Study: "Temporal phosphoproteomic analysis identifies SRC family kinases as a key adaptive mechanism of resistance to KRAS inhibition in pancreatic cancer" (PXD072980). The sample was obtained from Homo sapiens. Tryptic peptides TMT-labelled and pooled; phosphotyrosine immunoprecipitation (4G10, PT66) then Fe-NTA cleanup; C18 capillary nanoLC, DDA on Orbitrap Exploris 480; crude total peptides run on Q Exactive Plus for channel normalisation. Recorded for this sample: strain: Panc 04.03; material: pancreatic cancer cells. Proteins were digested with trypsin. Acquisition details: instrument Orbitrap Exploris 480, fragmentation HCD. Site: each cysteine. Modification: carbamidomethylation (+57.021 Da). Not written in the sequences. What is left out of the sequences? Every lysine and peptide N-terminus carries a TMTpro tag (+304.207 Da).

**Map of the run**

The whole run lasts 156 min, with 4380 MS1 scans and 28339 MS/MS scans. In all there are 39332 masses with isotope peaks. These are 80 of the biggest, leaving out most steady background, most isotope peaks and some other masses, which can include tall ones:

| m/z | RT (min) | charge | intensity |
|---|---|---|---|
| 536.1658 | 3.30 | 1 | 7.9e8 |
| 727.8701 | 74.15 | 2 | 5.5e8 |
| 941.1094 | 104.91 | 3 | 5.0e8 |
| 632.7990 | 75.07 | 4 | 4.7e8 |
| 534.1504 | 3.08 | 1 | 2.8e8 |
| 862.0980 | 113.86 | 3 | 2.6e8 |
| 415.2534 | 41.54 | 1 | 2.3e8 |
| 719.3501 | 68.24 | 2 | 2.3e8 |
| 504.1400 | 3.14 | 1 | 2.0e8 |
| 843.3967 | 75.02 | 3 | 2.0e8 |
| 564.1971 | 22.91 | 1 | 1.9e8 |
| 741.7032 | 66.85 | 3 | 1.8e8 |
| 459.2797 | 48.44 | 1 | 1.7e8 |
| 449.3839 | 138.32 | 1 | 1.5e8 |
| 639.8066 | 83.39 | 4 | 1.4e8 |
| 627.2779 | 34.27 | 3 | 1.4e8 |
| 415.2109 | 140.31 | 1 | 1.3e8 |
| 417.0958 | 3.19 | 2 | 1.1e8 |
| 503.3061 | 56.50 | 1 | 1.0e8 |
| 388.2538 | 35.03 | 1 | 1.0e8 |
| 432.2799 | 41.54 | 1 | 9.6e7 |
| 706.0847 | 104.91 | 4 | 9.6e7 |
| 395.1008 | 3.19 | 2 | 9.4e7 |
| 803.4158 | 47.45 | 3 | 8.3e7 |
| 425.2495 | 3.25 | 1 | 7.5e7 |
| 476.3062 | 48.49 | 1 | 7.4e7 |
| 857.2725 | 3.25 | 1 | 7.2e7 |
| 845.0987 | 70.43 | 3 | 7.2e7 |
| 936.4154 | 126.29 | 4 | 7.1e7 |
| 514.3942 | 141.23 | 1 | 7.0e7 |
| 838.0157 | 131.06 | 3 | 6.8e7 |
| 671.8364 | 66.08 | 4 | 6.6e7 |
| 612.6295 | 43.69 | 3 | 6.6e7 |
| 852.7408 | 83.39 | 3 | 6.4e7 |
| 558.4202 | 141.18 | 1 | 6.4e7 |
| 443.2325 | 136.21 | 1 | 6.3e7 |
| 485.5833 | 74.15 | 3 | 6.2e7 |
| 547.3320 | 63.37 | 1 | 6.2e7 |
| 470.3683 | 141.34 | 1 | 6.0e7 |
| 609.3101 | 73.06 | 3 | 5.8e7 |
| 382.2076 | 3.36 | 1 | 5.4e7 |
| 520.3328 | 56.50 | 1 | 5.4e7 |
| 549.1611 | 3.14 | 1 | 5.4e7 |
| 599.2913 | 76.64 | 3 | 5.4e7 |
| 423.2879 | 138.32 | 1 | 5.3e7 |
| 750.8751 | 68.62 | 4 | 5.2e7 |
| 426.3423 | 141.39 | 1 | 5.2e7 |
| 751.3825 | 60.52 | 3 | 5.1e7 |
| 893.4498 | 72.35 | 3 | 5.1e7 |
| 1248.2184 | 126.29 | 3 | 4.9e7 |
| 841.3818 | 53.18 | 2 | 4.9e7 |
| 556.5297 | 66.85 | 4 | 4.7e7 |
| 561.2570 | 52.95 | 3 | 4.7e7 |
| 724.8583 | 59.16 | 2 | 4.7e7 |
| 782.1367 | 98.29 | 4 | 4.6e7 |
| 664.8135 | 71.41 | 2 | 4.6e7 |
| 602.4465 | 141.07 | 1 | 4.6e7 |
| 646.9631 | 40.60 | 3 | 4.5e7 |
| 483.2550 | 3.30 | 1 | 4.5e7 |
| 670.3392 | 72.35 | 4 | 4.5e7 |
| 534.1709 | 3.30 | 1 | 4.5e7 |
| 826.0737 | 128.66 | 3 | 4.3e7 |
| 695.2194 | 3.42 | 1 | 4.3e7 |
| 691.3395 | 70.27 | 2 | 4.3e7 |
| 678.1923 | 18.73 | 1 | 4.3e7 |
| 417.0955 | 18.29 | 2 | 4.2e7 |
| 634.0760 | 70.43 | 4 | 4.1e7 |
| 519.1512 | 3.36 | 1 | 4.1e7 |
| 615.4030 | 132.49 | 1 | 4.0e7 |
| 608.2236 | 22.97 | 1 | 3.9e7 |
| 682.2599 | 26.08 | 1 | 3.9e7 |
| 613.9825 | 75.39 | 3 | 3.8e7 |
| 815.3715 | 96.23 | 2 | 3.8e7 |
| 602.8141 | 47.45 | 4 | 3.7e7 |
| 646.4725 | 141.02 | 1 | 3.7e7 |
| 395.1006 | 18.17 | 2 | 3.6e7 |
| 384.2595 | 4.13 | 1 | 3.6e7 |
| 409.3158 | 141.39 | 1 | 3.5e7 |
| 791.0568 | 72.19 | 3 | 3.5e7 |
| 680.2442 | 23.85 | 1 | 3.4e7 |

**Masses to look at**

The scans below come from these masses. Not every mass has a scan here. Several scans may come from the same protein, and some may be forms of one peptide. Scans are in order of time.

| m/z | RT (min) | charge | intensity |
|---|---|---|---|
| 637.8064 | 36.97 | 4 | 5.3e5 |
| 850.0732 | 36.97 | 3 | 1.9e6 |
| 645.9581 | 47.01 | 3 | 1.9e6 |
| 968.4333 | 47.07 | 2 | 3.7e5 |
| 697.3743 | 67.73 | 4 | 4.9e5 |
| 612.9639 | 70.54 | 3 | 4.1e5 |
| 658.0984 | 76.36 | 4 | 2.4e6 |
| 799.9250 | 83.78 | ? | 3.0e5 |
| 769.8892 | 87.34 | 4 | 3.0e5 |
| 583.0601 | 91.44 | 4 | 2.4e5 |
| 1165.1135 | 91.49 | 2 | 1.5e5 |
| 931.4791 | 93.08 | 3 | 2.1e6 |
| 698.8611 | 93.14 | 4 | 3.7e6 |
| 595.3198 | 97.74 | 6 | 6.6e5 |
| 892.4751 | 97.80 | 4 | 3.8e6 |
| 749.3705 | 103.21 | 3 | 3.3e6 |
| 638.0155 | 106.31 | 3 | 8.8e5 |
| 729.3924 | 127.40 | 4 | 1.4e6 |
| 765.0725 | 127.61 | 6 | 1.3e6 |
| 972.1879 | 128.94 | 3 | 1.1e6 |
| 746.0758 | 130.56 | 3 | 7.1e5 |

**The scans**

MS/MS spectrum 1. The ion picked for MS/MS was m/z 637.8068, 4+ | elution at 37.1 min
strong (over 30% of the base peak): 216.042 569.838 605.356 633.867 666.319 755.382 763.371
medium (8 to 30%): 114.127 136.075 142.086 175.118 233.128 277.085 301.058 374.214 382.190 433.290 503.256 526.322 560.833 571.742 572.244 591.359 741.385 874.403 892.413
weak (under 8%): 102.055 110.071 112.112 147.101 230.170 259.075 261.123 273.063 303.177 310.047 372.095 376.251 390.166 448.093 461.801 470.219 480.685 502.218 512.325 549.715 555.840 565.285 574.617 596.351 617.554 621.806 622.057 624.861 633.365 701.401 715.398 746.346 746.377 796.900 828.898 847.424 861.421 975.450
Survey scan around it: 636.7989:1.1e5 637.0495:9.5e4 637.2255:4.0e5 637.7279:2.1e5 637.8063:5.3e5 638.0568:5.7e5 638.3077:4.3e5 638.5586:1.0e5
Assignment: AGKGESAGY[Phospho]M[Oxidation]EPYEAQR (95%)
What each peak is:
ion	m/z
y6	763.371
b8²⁺	633.867
immonium Y(ph)	216.042
b9²⁺	755.382
y5	666.319
b7²⁺	605.356
b6²⁺	569.838
y4	503.256
y6²⁺	382.190
b5²⁺	526.322
y3	374.214
y7	892.413
y1	175.118
b3²⁺	433.290
y7-H2O	874.403
internal-PY-CO	233.128
b6-H2O²⁺	560.833
immonium Y	136.075
internal-GY[Phospho]	301.058
internal-M[Oxidation]E	277.085
b7-H2O²⁺	596.351
b4²⁺	461.801
immonium E	102.055
y2	303.177
b8-H2O²⁺	624.861
b9-H2O²⁺	746.377
internal-GY[Phospho]-CO	273.063
y8-CH4SO	975.450
b1	376.251
b10²⁺	828.898
internal-GY[Phospho]M[Oxidation]	448.093
p-CH4SO⁴⁺ M+1	622.057
internal-EPY	390.166
y6-NH3	746.346
internal-M[Oxidation]E-H2O	259.075
internal-AGY[Phospho]	372.095
internal-PY	261.123
p-CH4SO⁴⁺	621.806

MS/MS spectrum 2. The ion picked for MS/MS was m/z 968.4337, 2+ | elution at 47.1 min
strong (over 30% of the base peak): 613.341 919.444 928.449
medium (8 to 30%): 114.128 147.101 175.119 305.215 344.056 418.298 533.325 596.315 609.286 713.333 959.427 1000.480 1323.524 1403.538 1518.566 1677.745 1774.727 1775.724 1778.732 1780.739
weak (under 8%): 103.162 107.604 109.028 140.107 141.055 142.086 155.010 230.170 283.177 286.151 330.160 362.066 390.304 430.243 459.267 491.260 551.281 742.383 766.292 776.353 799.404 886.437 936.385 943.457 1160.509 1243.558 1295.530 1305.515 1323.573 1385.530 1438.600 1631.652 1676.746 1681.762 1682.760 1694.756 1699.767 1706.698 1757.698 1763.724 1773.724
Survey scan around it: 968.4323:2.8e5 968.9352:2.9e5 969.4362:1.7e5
Assignment: LDY[Phospho]CGGSGEPGGVQR (99%)
What each peak is:
ion	m/z
y6	613.341
p-H3PO4²⁺	919.444
b9	1323.524
y13	1403.538
p-H2O²⁺	959.427
b2	533.325
y6-NH3	596.315
b1	418.298
y1	175.119
tag ion	305.215
y11	1000.480
y14	1518.566
y12	1160.509
a1	390.304
y4	459.267
b4	936.385
a9	1295.530
y2-NH3	286.151
y8	799.404
y10	943.457
y13-H2O	1385.530
y7	742.383
y9	886.437
b3	776.353
b9-H2O	1305.515

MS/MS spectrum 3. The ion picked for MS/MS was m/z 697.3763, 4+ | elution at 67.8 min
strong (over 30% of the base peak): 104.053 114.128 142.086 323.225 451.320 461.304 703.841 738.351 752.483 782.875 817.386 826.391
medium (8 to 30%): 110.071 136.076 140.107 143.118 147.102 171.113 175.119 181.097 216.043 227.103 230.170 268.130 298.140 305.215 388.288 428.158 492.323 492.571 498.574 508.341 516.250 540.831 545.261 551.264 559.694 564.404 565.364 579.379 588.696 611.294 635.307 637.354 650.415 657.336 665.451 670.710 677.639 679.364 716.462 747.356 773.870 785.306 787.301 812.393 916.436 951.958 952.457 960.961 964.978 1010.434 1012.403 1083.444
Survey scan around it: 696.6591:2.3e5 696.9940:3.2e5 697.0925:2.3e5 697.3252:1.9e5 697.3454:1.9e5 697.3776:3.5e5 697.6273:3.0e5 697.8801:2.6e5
Assignment: RSGRDY[Phospho]STVSASPTALSTLK as its M+1 isotope (90%)
What each peak is:
ion	m/z
b12-H2O²⁺	817.386
y1	451.320
b12²⁺	826.391
y4	752.483
b11²⁺	782.875
b10-H2O²⁺	738.351
b9²⁺	703.841
y2	564.404
b15²⁺	960.961
b14-H2O²⁺	916.436
y3	665.451
tag ion	305.215
immonium Y	136.076
b11-H2O²⁺	773.870
b10²⁺	747.356
b10³⁺	498.574
b12³⁺	551.264
immonium Y(ph)	216.043
b15-H2O²⁺ M+1	952.457
b15-H2O²⁺	951.958

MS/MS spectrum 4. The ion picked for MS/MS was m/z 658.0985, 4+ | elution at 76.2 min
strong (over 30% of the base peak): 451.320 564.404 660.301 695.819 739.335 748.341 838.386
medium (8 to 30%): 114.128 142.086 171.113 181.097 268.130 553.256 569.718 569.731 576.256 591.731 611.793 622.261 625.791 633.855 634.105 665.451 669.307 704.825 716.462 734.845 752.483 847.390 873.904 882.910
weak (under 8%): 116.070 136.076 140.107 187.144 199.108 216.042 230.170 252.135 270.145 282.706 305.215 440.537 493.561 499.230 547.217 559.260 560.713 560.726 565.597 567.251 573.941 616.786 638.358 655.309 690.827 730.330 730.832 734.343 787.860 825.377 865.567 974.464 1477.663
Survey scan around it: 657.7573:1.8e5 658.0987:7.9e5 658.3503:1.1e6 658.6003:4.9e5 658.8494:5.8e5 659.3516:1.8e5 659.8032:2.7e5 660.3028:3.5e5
Assignment: SGRDY[Phospho]STVSASPTALSTLK (99%)
What each peak is:
ion	m/z
b11-H2O²⁺	739.335
y1	451.320
b11²⁺	748.341
b13-H2O²⁺	838.386
y2	564.404
b10-H2O²⁺	695.819
b9-H2O²⁺	660.301
internal-PT-H2O	181.097
y4	752.483
b10²⁺	704.825
b8²⁺	625.791
y3	665.451
b9²⁺	669.307
b13²⁺	847.390
b14-H2O²⁺	873.904
b14²⁺	882.910
internal-PT-CO	171.113
b7²⁺	576.256
b11-H2O	1477.663
b8-H2O²⁺	616.786
internal-PTA-H2O	252.135
tag ion	305.215
internal-PTA	270.145
y2²⁺	282.706
internal-PT	199.108
y5	865.567
b16-NH3²⁺	974.464
b12-H2O²⁺	787.860
immonium Y(ph)	216.042
immonium Y	136.076
b7-H2O²⁺	567.251

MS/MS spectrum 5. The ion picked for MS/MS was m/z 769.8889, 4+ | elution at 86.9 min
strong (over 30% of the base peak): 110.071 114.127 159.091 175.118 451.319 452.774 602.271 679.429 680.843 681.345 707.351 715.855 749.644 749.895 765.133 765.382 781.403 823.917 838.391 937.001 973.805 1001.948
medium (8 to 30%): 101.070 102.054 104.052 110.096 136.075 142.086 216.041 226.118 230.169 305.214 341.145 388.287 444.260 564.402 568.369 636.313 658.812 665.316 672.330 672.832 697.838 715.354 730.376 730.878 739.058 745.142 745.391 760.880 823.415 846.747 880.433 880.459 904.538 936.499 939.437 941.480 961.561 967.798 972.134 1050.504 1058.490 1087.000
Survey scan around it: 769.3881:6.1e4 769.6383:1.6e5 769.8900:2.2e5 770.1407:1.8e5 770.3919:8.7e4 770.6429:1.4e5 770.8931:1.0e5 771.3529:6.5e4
Assignment: SEDAMTGDTDKY[Phospho]LGPQDLK (99%)
What each peak is:
ion	m/z
p-H2O⁴⁺	765.382
y1	451.319
b4	707.351
y3	679.429
b5	838.391
y5²⁺	452.774
b12²⁺	1001.948
y2	564.402
p-H3PO4⁴⁺	745.391
immonium Y	136.075
b3	636.313
y6	961.561
immonium M	104.052
b13²⁺	1058.490
b11²⁺	880.433
tag ion	305.214
immonium Y(ph)	216.041
immonium Q	101.070
b6	939.437
y5	904.538
immonium E	102.054
b14²⁺	1087.000
y5-NH3²⁺	444.260
internal-PQD	341.145

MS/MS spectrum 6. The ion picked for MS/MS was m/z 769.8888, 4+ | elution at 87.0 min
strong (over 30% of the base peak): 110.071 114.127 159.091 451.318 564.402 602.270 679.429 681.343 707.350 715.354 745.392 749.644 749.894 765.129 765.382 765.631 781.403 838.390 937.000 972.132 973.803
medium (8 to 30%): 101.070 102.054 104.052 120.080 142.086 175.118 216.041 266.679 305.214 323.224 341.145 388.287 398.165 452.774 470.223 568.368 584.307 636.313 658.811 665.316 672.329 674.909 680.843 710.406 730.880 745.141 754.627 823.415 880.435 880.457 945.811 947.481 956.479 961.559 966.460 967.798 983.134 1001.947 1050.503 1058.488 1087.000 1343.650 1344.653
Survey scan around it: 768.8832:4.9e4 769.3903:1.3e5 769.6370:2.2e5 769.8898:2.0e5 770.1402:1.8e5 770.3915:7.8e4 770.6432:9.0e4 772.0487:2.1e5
Same precursor as scan 5 and at about the same time. Recurring here: that scan's b12²⁺, b13²⁺, b14²⁺, y1, y2, y3, y5²⁺ and y6.
Assignment: SEDAMTGDTDKY[Phospho]LGPQDLK (99%)
What each peak is:
ion	m/z
p-H2O⁴⁺	765.382
y1	451.318
b4	707.350
b5	838.390
p-NH3⁴⁺	765.631
y2	564.402
y3	679.429
p-H3PO4⁴⁺	745.392
b3	636.313
immonium Y(ph)	216.041
y5²⁺	452.774
b11²⁺	880.435
tag ion	305.214
y6	961.559
immonium E	102.054
b13²⁺	1058.488
b14²⁺	1087.000
internal-PQD	341.145
b12²⁺	1001.947
immonium M	104.052
internal-GPQD	398.165
immonium Q	101.070

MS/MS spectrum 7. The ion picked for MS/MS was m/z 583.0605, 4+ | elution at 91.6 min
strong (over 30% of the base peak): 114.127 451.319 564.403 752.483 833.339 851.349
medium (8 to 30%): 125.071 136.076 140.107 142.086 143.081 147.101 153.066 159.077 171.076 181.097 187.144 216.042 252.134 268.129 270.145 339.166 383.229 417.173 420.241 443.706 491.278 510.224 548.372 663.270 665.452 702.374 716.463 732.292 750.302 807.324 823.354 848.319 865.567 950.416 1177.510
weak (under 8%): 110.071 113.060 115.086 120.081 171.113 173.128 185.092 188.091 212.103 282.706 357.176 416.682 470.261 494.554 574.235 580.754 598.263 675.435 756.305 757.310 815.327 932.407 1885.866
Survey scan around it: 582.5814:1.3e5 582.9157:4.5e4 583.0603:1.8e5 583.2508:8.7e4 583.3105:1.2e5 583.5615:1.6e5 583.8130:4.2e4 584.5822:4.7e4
Relative to scan 4, the neutral mass is about 300.15 Da lighter. Recurring here: scan 4's y1, y2, y2²⁺, y3, y4 and y5.
Assignment: DY[Phospho]STVSASPTALSTLK (99%)
What each peak is:
ion	m/z
y1	451.319
b4-H2O	833.339
y2	564.403
b4	851.349
y4	752.483
b2	663.270
b3	750.302
immonium Y(ph)	216.042
internal-PTA	270.145
b1	420.241
internal-PTA-H2O	252.134
y3	665.452
a4	823.354
b8-H2O	1177.510
internal-PTAL	383.229
y5	865.567
internal-SA	159.077
immonium Y	136.076
b5	950.416
b3-H2O	732.292
b5-H2O	932.407
internal-SP	185.092
internal-ASPT	357.176
internal-PTALS	470.261
y2²⁺	282.706

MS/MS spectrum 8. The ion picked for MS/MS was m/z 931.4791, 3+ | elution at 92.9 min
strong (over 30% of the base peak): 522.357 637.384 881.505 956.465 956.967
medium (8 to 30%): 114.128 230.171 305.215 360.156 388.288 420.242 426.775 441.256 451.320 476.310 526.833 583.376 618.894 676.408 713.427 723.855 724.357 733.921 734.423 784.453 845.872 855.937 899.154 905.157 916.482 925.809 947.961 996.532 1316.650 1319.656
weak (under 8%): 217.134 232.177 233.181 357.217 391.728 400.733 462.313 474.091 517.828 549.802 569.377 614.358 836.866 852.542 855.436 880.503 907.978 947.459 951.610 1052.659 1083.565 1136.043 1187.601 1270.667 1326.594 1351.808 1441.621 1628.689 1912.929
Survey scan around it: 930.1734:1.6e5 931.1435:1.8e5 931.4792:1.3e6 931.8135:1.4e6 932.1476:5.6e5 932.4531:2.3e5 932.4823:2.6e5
Assignment: DKVTIADDY[Phospho]SDPFDAK (99%)
What each peak is:
ion	m/z
y5	881.505
b11²⁺ M+1	956.967
y2	522.357
b11²⁺	956.465
y3	637.384
y1	451.320
b7²⁺	676.408
b5²⁺	583.376
b8²⁺ M+1	734.423
b8²⁺	733.921
b6²⁺	618.894
b4²⁺	526.833
b1	420.242
b3²⁺	476.310
tag ion	305.215
y4	784.453
p-NH3³⁺	925.809
y6	996.532
y5²⁺	441.256
b9²⁺ M+1	855.937
b11-H2O²⁺ M+1	947.961
internal-DPF	360.156
b2²⁺	426.775
y7	1083.565
b2	852.542
b3	951.610
b11-H2O²⁺	947.459
b7	1351.808
internal-DDY[Phospho]	474.091
b4-H2O²⁺	517.828
b9²⁺	855.436
y9	1441.621
b14²⁺	1136.043
y8	1326.594
b4	1052.659

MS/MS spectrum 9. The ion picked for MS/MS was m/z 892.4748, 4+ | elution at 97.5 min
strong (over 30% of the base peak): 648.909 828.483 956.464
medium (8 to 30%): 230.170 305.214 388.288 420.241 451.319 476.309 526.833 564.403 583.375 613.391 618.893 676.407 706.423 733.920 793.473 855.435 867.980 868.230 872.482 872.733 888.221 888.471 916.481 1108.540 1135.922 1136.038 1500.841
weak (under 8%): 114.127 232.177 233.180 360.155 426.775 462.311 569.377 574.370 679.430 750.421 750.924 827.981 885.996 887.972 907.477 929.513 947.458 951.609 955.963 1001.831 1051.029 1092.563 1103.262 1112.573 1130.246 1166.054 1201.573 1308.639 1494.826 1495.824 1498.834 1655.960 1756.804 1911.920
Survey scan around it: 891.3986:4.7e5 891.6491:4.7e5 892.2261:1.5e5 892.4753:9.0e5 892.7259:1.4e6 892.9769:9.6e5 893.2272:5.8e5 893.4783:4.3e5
Against scan 8, this peptide measures about 774.45 Da heavier. Recurring here: that scan's b5²⁺, b6²⁺, b7²⁺, b8²⁺, b9²⁺, b11²⁺, b14²⁺ and y1. Shifted by that mass, divided by the ion's charge: scan 8's y5 to 1655.960 (y9 here), y5²⁺ to 828.483 (y9²⁺ here).
Assignment: DKVTIADDY[Phospho]SDPFDAKNDLK (99%)
What each peak is:
ion	m/z
y9²⁺	828.483
b11²⁺	956.464
y6²⁺	648.909
y2	564.403
b5²⁺	583.375
b8²⁺	733.920
b7²⁺	676.407
b4²⁺	526.833
y1	451.319
p-NH3⁴⁺	888.221
b6²⁺	618.893
p-H3PO4⁴⁺ M+1	868.230
b3²⁺	476.309
y4	793.473
b1	420.241
p-H3PO4⁴⁺	867.980
p-NH3⁴⁺ M+1	888.471
tag ion	305.214
y13²⁺	1108.540
b14²⁺	1136.038
y7²⁺	706.423
b9²⁺	855.435
y5²⁺	613.391
b11-H2O²⁺	947.458
y15²⁺	1201.573
y3	679.430
p-H2O⁴⁺	887.972
y12²⁺	1051.029
b2²⁺	426.775
y14²⁺	1166.054
y11²⁺	929.513
y9	1655.960
b3	951.609
b18³⁺	1001.831
y17²⁺	1308.639
y10²⁺	885.996
internal-DPF	360.155
b11	1911.920
b5-H2O²⁺	574.370

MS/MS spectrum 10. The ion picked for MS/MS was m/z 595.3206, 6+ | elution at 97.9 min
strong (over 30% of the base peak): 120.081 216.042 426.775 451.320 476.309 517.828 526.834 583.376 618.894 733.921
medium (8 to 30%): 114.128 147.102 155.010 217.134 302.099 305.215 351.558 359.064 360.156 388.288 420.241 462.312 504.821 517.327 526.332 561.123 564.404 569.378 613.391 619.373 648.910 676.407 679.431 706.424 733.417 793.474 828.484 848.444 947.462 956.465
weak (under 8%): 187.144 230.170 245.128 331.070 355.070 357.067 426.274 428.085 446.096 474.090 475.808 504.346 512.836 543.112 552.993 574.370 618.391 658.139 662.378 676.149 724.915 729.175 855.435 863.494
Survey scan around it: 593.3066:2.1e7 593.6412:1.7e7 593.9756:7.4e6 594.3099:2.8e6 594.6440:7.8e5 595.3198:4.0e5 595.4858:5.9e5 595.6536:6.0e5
Same neutral mass as scan 9, at another charge and at about the same time. The peaks in common include scan 9's y1, y2, y3, y4, y5²⁺, y6²⁺, y7²⁺ and y9²⁺.
Assignment: DKVTIADDY[Phospho]SDPFDAKNDLK (99%)
What each peak is:
ion	m/z
b4²⁺	526.834
y1	451.320
immonium F	120.081
b5²⁺	583.376
b4-H2O²⁺	517.828
b2²⁺	426.775
b3²⁺	476.309
b6²⁺	618.894
immonium Y(ph)	216.042
b8²⁺	733.921
y2	564.404
b11²⁺	956.465
internal-DPF	360.156
tag ion	305.215
b7²⁺	676.407
y5²⁺	613.391
y7²⁺	706.424
internal-PF-CO	217.134
y6²⁺	648.910
y9²⁺	828.484
internal-DAKN	733.417
y4	793.474
b11-H2O²⁺	947.462
y3	679.431
internal-DY[Phospho]	359.064
internal-DAK	619.373
b1	420.241
internal-ADD	302.099
internal-DDY[Phospho]S	561.123
b5-H2O²⁺	574.370
internal-Y[Phospho]S	331.070
internal-AKN	618.391
internal-DDY[Phospho]	474.090
internal-KND	662.378
internal-PF	245.128
internal-AK	504.346
internal-DY[Phospho]S-H2O	428.085
b9²⁺	855.435
b8-H2O²⁺	724.915
internal-DY[Phospho]S	446.096
internal-PFDAK	863.494

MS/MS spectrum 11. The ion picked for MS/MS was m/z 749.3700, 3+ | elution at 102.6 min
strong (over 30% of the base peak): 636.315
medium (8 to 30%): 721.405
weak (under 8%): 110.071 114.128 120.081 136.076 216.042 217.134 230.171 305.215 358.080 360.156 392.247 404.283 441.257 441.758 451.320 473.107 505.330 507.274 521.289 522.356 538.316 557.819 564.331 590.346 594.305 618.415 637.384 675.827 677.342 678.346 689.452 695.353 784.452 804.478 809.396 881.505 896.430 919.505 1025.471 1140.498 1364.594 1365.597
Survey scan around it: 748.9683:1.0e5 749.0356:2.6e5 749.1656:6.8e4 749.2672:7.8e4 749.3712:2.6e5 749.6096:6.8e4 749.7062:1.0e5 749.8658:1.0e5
Assignment: VTIADDY[Phospho]SDPFDAK as its M+1 isotope (95%)
What each peak is:
ion	m/z
y3	637.384
immonium Y(ph)	216.042
y1	451.320
y2	522.356
b3	618.415
y5	881.505
b9 M+1	1365.597
b2	505.330
y4	784.452
immonium F	120.081
b4	689.452
immonium Y	136.076
tag ion	305.215
b6	919.505
b5	804.478
b9	1364.594
b1	404.283
y5²⁺ M+1	441.758
y5²⁺	441.257

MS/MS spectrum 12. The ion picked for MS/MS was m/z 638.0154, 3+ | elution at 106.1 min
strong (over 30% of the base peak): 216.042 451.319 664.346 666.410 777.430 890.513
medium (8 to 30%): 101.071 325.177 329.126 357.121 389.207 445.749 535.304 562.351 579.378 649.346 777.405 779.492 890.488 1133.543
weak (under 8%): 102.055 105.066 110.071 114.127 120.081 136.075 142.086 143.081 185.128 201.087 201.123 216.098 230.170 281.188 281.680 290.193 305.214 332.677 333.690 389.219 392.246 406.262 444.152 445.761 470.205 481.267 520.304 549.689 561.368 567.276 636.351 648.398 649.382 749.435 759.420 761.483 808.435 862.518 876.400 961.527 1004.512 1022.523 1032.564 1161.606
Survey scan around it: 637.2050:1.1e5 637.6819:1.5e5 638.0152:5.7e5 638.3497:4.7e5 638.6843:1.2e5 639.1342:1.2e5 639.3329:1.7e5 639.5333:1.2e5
Assignment: TEELIY[Phospho]LSQK (99%)
What each peak is:
ion	m/z
b4	777.430
b3	664.346
y3	666.410
y1	451.319
b5	890.513
immonium Y(ph)	216.042
y2	579.378
internal-IY[Phospho]	357.121
b6	1133.543
internal-IY[Phospho]-CO	329.126
b2	535.304
y4	779.492
immonium Q	101.071
y2-NH3	562.351
a4	749.435
y5	1022.523
immonium E	102.055
internal-LIY[Phospho]	470.205
tag ion	305.214
a3	636.351
y2-NH3²⁺	281.680
y3-NH3	649.382
y3-H2O	648.398
a5	862.518
b1	406.262
b4-H2O	759.420
immonium Y	136.075
y4-H2O	761.483
internal-LS	201.123
internal-SQ	216.098
y2²⁺	290.193
internal-Y[Phospho]LS	444.152
y2-H2O	561.368
y5-H2O	1004.512

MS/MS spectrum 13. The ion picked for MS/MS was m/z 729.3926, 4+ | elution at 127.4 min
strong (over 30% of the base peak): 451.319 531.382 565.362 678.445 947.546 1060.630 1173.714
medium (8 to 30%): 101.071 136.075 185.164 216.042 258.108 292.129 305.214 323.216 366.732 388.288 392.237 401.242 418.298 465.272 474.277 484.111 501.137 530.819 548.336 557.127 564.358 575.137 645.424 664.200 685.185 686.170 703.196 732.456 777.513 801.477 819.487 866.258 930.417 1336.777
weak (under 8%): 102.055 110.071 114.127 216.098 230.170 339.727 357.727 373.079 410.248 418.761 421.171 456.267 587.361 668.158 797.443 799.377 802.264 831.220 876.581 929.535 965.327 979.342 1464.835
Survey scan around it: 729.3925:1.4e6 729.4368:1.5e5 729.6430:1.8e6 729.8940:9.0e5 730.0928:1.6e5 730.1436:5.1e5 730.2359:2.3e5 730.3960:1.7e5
Assignment: LINSSQLLYQEY[Phospho]SDVVLNK (80%); or LINSSQLLYQEYS[Phospho]DVVLNK (20%)
What each peak is for the first candidate:
ion	m/z
y2	565.362
y3	678.445
b6	947.546
y1	451.319
b8	1173.714
b7	1060.630
b2	531.382
b3	645.424
y7-H2O²⁺	530.819
immonium Y	136.075
y4	777.513
b9	1336.777
b1	418.298
b5	819.487
b4	732.456
immonium Q	101.071
b5-H2O	801.477
internal-EY[Phospho]SD	575.137
y2-NH3	548.336
tag ion	305.214
immonium Y(ph)	216.042
internal-YQ	292.129
internal-QE	258.108
internal-YQEY[Phospho]	664.200
internal-QEY[Phospho]	501.137
internal-YQE	421.171
b10	1464.835
internal-EY[Phospho]	373.079
y5	876.581
immonium E	102.055
y3²⁺	339.727
b6-H2O	929.535
internal-SQ	216.098

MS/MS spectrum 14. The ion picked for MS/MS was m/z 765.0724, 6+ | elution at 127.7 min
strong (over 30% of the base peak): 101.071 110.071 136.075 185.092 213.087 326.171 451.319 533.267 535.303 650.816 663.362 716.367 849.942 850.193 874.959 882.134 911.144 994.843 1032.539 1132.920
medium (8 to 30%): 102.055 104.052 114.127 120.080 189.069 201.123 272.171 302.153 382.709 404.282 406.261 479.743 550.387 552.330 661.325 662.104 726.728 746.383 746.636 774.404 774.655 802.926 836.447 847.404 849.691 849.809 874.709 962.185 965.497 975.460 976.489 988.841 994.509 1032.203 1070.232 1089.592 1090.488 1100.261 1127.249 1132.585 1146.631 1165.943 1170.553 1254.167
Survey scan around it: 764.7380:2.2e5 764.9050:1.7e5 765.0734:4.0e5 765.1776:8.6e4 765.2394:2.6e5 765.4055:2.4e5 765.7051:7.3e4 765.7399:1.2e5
Assignment: TEQTPDLVGMLLSYSHSELPQRPPKPAIY[Phospho]SSVTPR as its M+2 isotope (90%)
What each peak is:
ion	m/z
b3	663.362
internal-PDL	326.171
b24³⁺ M+1	994.843
b2	535.303
y27³⁺ M+1	1132.920
y24³⁺ M+1	1032.539
immonium Y	136.075
y21³⁺	911.144
immonium H	110.071
y20³⁺	882.134
immonium Q	101.071
b6	976.489
b24³⁺	994.509
y2	272.171
immonium M	104.052
internal-GML	302.153
y24³⁺	1032.203
b1	406.261
y22³⁺	965.497
y16³⁺	726.728
y19³⁺	836.447
y10	1170.553
immonium E	102.055
y19²⁺	1254.167
y27³⁺	1132.585

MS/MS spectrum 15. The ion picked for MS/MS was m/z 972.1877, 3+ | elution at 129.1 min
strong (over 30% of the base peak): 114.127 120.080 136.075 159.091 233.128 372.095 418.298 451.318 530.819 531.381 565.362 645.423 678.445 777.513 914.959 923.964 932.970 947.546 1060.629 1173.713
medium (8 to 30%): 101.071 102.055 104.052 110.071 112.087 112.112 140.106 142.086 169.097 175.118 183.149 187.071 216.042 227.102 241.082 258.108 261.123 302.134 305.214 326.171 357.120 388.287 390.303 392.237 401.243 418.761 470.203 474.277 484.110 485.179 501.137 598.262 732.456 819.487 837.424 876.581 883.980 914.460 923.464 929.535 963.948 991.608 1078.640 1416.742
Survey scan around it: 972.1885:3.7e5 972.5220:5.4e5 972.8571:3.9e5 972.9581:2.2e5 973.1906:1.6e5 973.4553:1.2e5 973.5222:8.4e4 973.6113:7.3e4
Assignment: LINSSQLLY[Phospho]QEYSDVVLNK (98%)
What each peak is:
ion	m/z
b7	1060.629
immonium Y	136.075
y3	678.445
y2	565.362
b6	947.546
y4	777.513
y1	451.318
b8	1173.713
y7-H2O²⁺	530.819
internal-Y[Phospho]Q	372.095
b1	418.298
b2	531.381
b3	645.423
b9	1416.742
b5	819.487
immonium Y(ph)	216.042
immonium E	102.055
immonium Q	101.071
y6	991.608
tag ion	305.214
internal-LY[Phospho]Q	485.179
internal-QE	258.108
internal-LY[Phospho]	357.120
internal-LLY[Phospho]	470.203
internal-SDV	302.134
internal-Y[Phospho]QE	501.137
y7	1078.640
y5	876.581
b6-H2O	929.535
b4	732.456
a1	390.303
internal-QLLY[Phospho]	598.262

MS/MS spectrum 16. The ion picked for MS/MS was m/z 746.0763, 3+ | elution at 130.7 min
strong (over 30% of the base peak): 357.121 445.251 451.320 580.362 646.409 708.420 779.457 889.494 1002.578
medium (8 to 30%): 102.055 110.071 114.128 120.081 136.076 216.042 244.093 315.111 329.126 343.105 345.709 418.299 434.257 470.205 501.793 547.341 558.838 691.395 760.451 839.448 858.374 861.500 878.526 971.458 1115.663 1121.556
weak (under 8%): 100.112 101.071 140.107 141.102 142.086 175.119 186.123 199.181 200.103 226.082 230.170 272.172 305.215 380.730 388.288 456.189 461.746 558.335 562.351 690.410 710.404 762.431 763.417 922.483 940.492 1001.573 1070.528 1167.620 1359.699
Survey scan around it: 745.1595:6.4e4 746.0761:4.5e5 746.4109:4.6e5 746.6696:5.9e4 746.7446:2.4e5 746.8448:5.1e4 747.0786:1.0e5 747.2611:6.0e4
Assignment: ELVNEIIY[Phospho]VAQEK (99%)
What each peak is:
ion	m/z
b5	889.494
y1	451.320
b3	646.409
b6	1002.578
internal-IY[Phospho]	357.121
y4	779.457
y2	580.362
y3	708.420
immonium E	102.055
b4	760.451
b2	547.341
internal-NE	244.093
y3-NH3	691.395
immonium Y(ph)	216.042
internal-IIY[Phospho]	470.205
internal-Y[Phospho]V-CO	315.111
y5-NH3	861.500
b1	434.257
y5	878.526
immonium Y	136.076
internal-Y[Phospho]V	343.105
b7	1115.663
internal-IY[Phospho]-CO	329.126
y6	1121.556
y3-H2O²⁺	345.709
tag ion	305.215
internal-IY[Phospho]V	456.189
immonium Q	101.071
y3-H2O	690.410
y4-NH3	762.431
y2-H2O	562.351
internal-NE-H2O	226.082
internal-AQ	200.103

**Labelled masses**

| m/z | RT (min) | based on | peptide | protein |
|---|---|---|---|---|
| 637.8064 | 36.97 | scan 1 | AGKGESAGY[Phospho]M[Oxidation]EPYEAQR | SHB |
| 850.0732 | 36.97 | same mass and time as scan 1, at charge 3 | AGKGESAGY[Phospho]M[Oxidation]EPYEAQR | SHB |
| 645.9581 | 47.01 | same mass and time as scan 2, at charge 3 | LDY[Phospho]CGGSGEPGGVQR | SHB |
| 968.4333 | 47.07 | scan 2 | LDY[Phospho]CGGSGEPGGVQR | SHB |
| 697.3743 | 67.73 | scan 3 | RSGRDY[Phospho]STVSASPTALSTLK as its M+1 isotope | ARHGEF5 |
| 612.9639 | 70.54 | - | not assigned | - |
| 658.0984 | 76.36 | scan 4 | SGRDY[Phospho]STVSASPTALSTLK | ARHGEF5 |
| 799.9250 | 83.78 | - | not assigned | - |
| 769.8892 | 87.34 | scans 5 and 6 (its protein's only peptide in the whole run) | SEDAMTGDTDKY[Phospho]LGPQDLK | ANK3 (or a close relative) (rests on one peptide) |
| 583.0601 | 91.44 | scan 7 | DY[Phospho]STVSASPTALSTLK | ARHGEF5 |
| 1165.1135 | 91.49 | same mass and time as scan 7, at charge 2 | DY[Phospho]STVSASPTALSTLK | ARHGEF5 |
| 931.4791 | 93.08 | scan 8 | DKVTIADDY[Phospho]SDPFDAK | SHB |
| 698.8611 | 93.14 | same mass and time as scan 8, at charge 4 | DKVTIADDY[Phospho]SDPFDAK | SHB |
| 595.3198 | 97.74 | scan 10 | DKVTIADDY[Phospho]SDPFDAKNDLK | SHB |
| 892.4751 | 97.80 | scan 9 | DKVTIADDY[Phospho]SDPFDAKNDLK | SHB |
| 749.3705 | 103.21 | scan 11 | VTIADDY[Phospho]SDPFDAK as its M+1 isotope | SHB |
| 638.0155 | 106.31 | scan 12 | TEELIY[Phospho]LSQK | ARHGEF5 |
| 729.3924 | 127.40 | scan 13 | LINSSQLLYQEY[Phospho]SDVVLNK (site uncertain) | ARHGEF5 |
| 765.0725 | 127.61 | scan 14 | TEQTPDLVGMLLSYSHSELPQRPPKPAIY[Phospho]SSVTPR as its M+2 isotope | ARHGEF5 |
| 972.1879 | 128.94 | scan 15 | LINSSQLLY[Phospho]QEYSDVVLNK | ARHGEF5 |
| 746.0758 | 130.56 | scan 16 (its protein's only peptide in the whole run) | ELVNEIIY[Phospho]VAQEK | CRYBG3 (rests on one peptide) |

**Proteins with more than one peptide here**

- Scans 1, 2, 8, 9, 10 and 11: 5 peptides of SH2 domain-containing adapter protein B (SHB, Q15464). These scans cover residues 112-126, 238-257 and 260-276 of its 509 residues.
- Scans 3, 4, 7, 12, 13, 14 and 15: 6 peptides of Rho guanine nucleotide exchange factor 5 (ARHGEF5, Q12774). These scans cover residues 613-647, 651-670, 1089-1107 and 1365-1374 of its 1597 residues.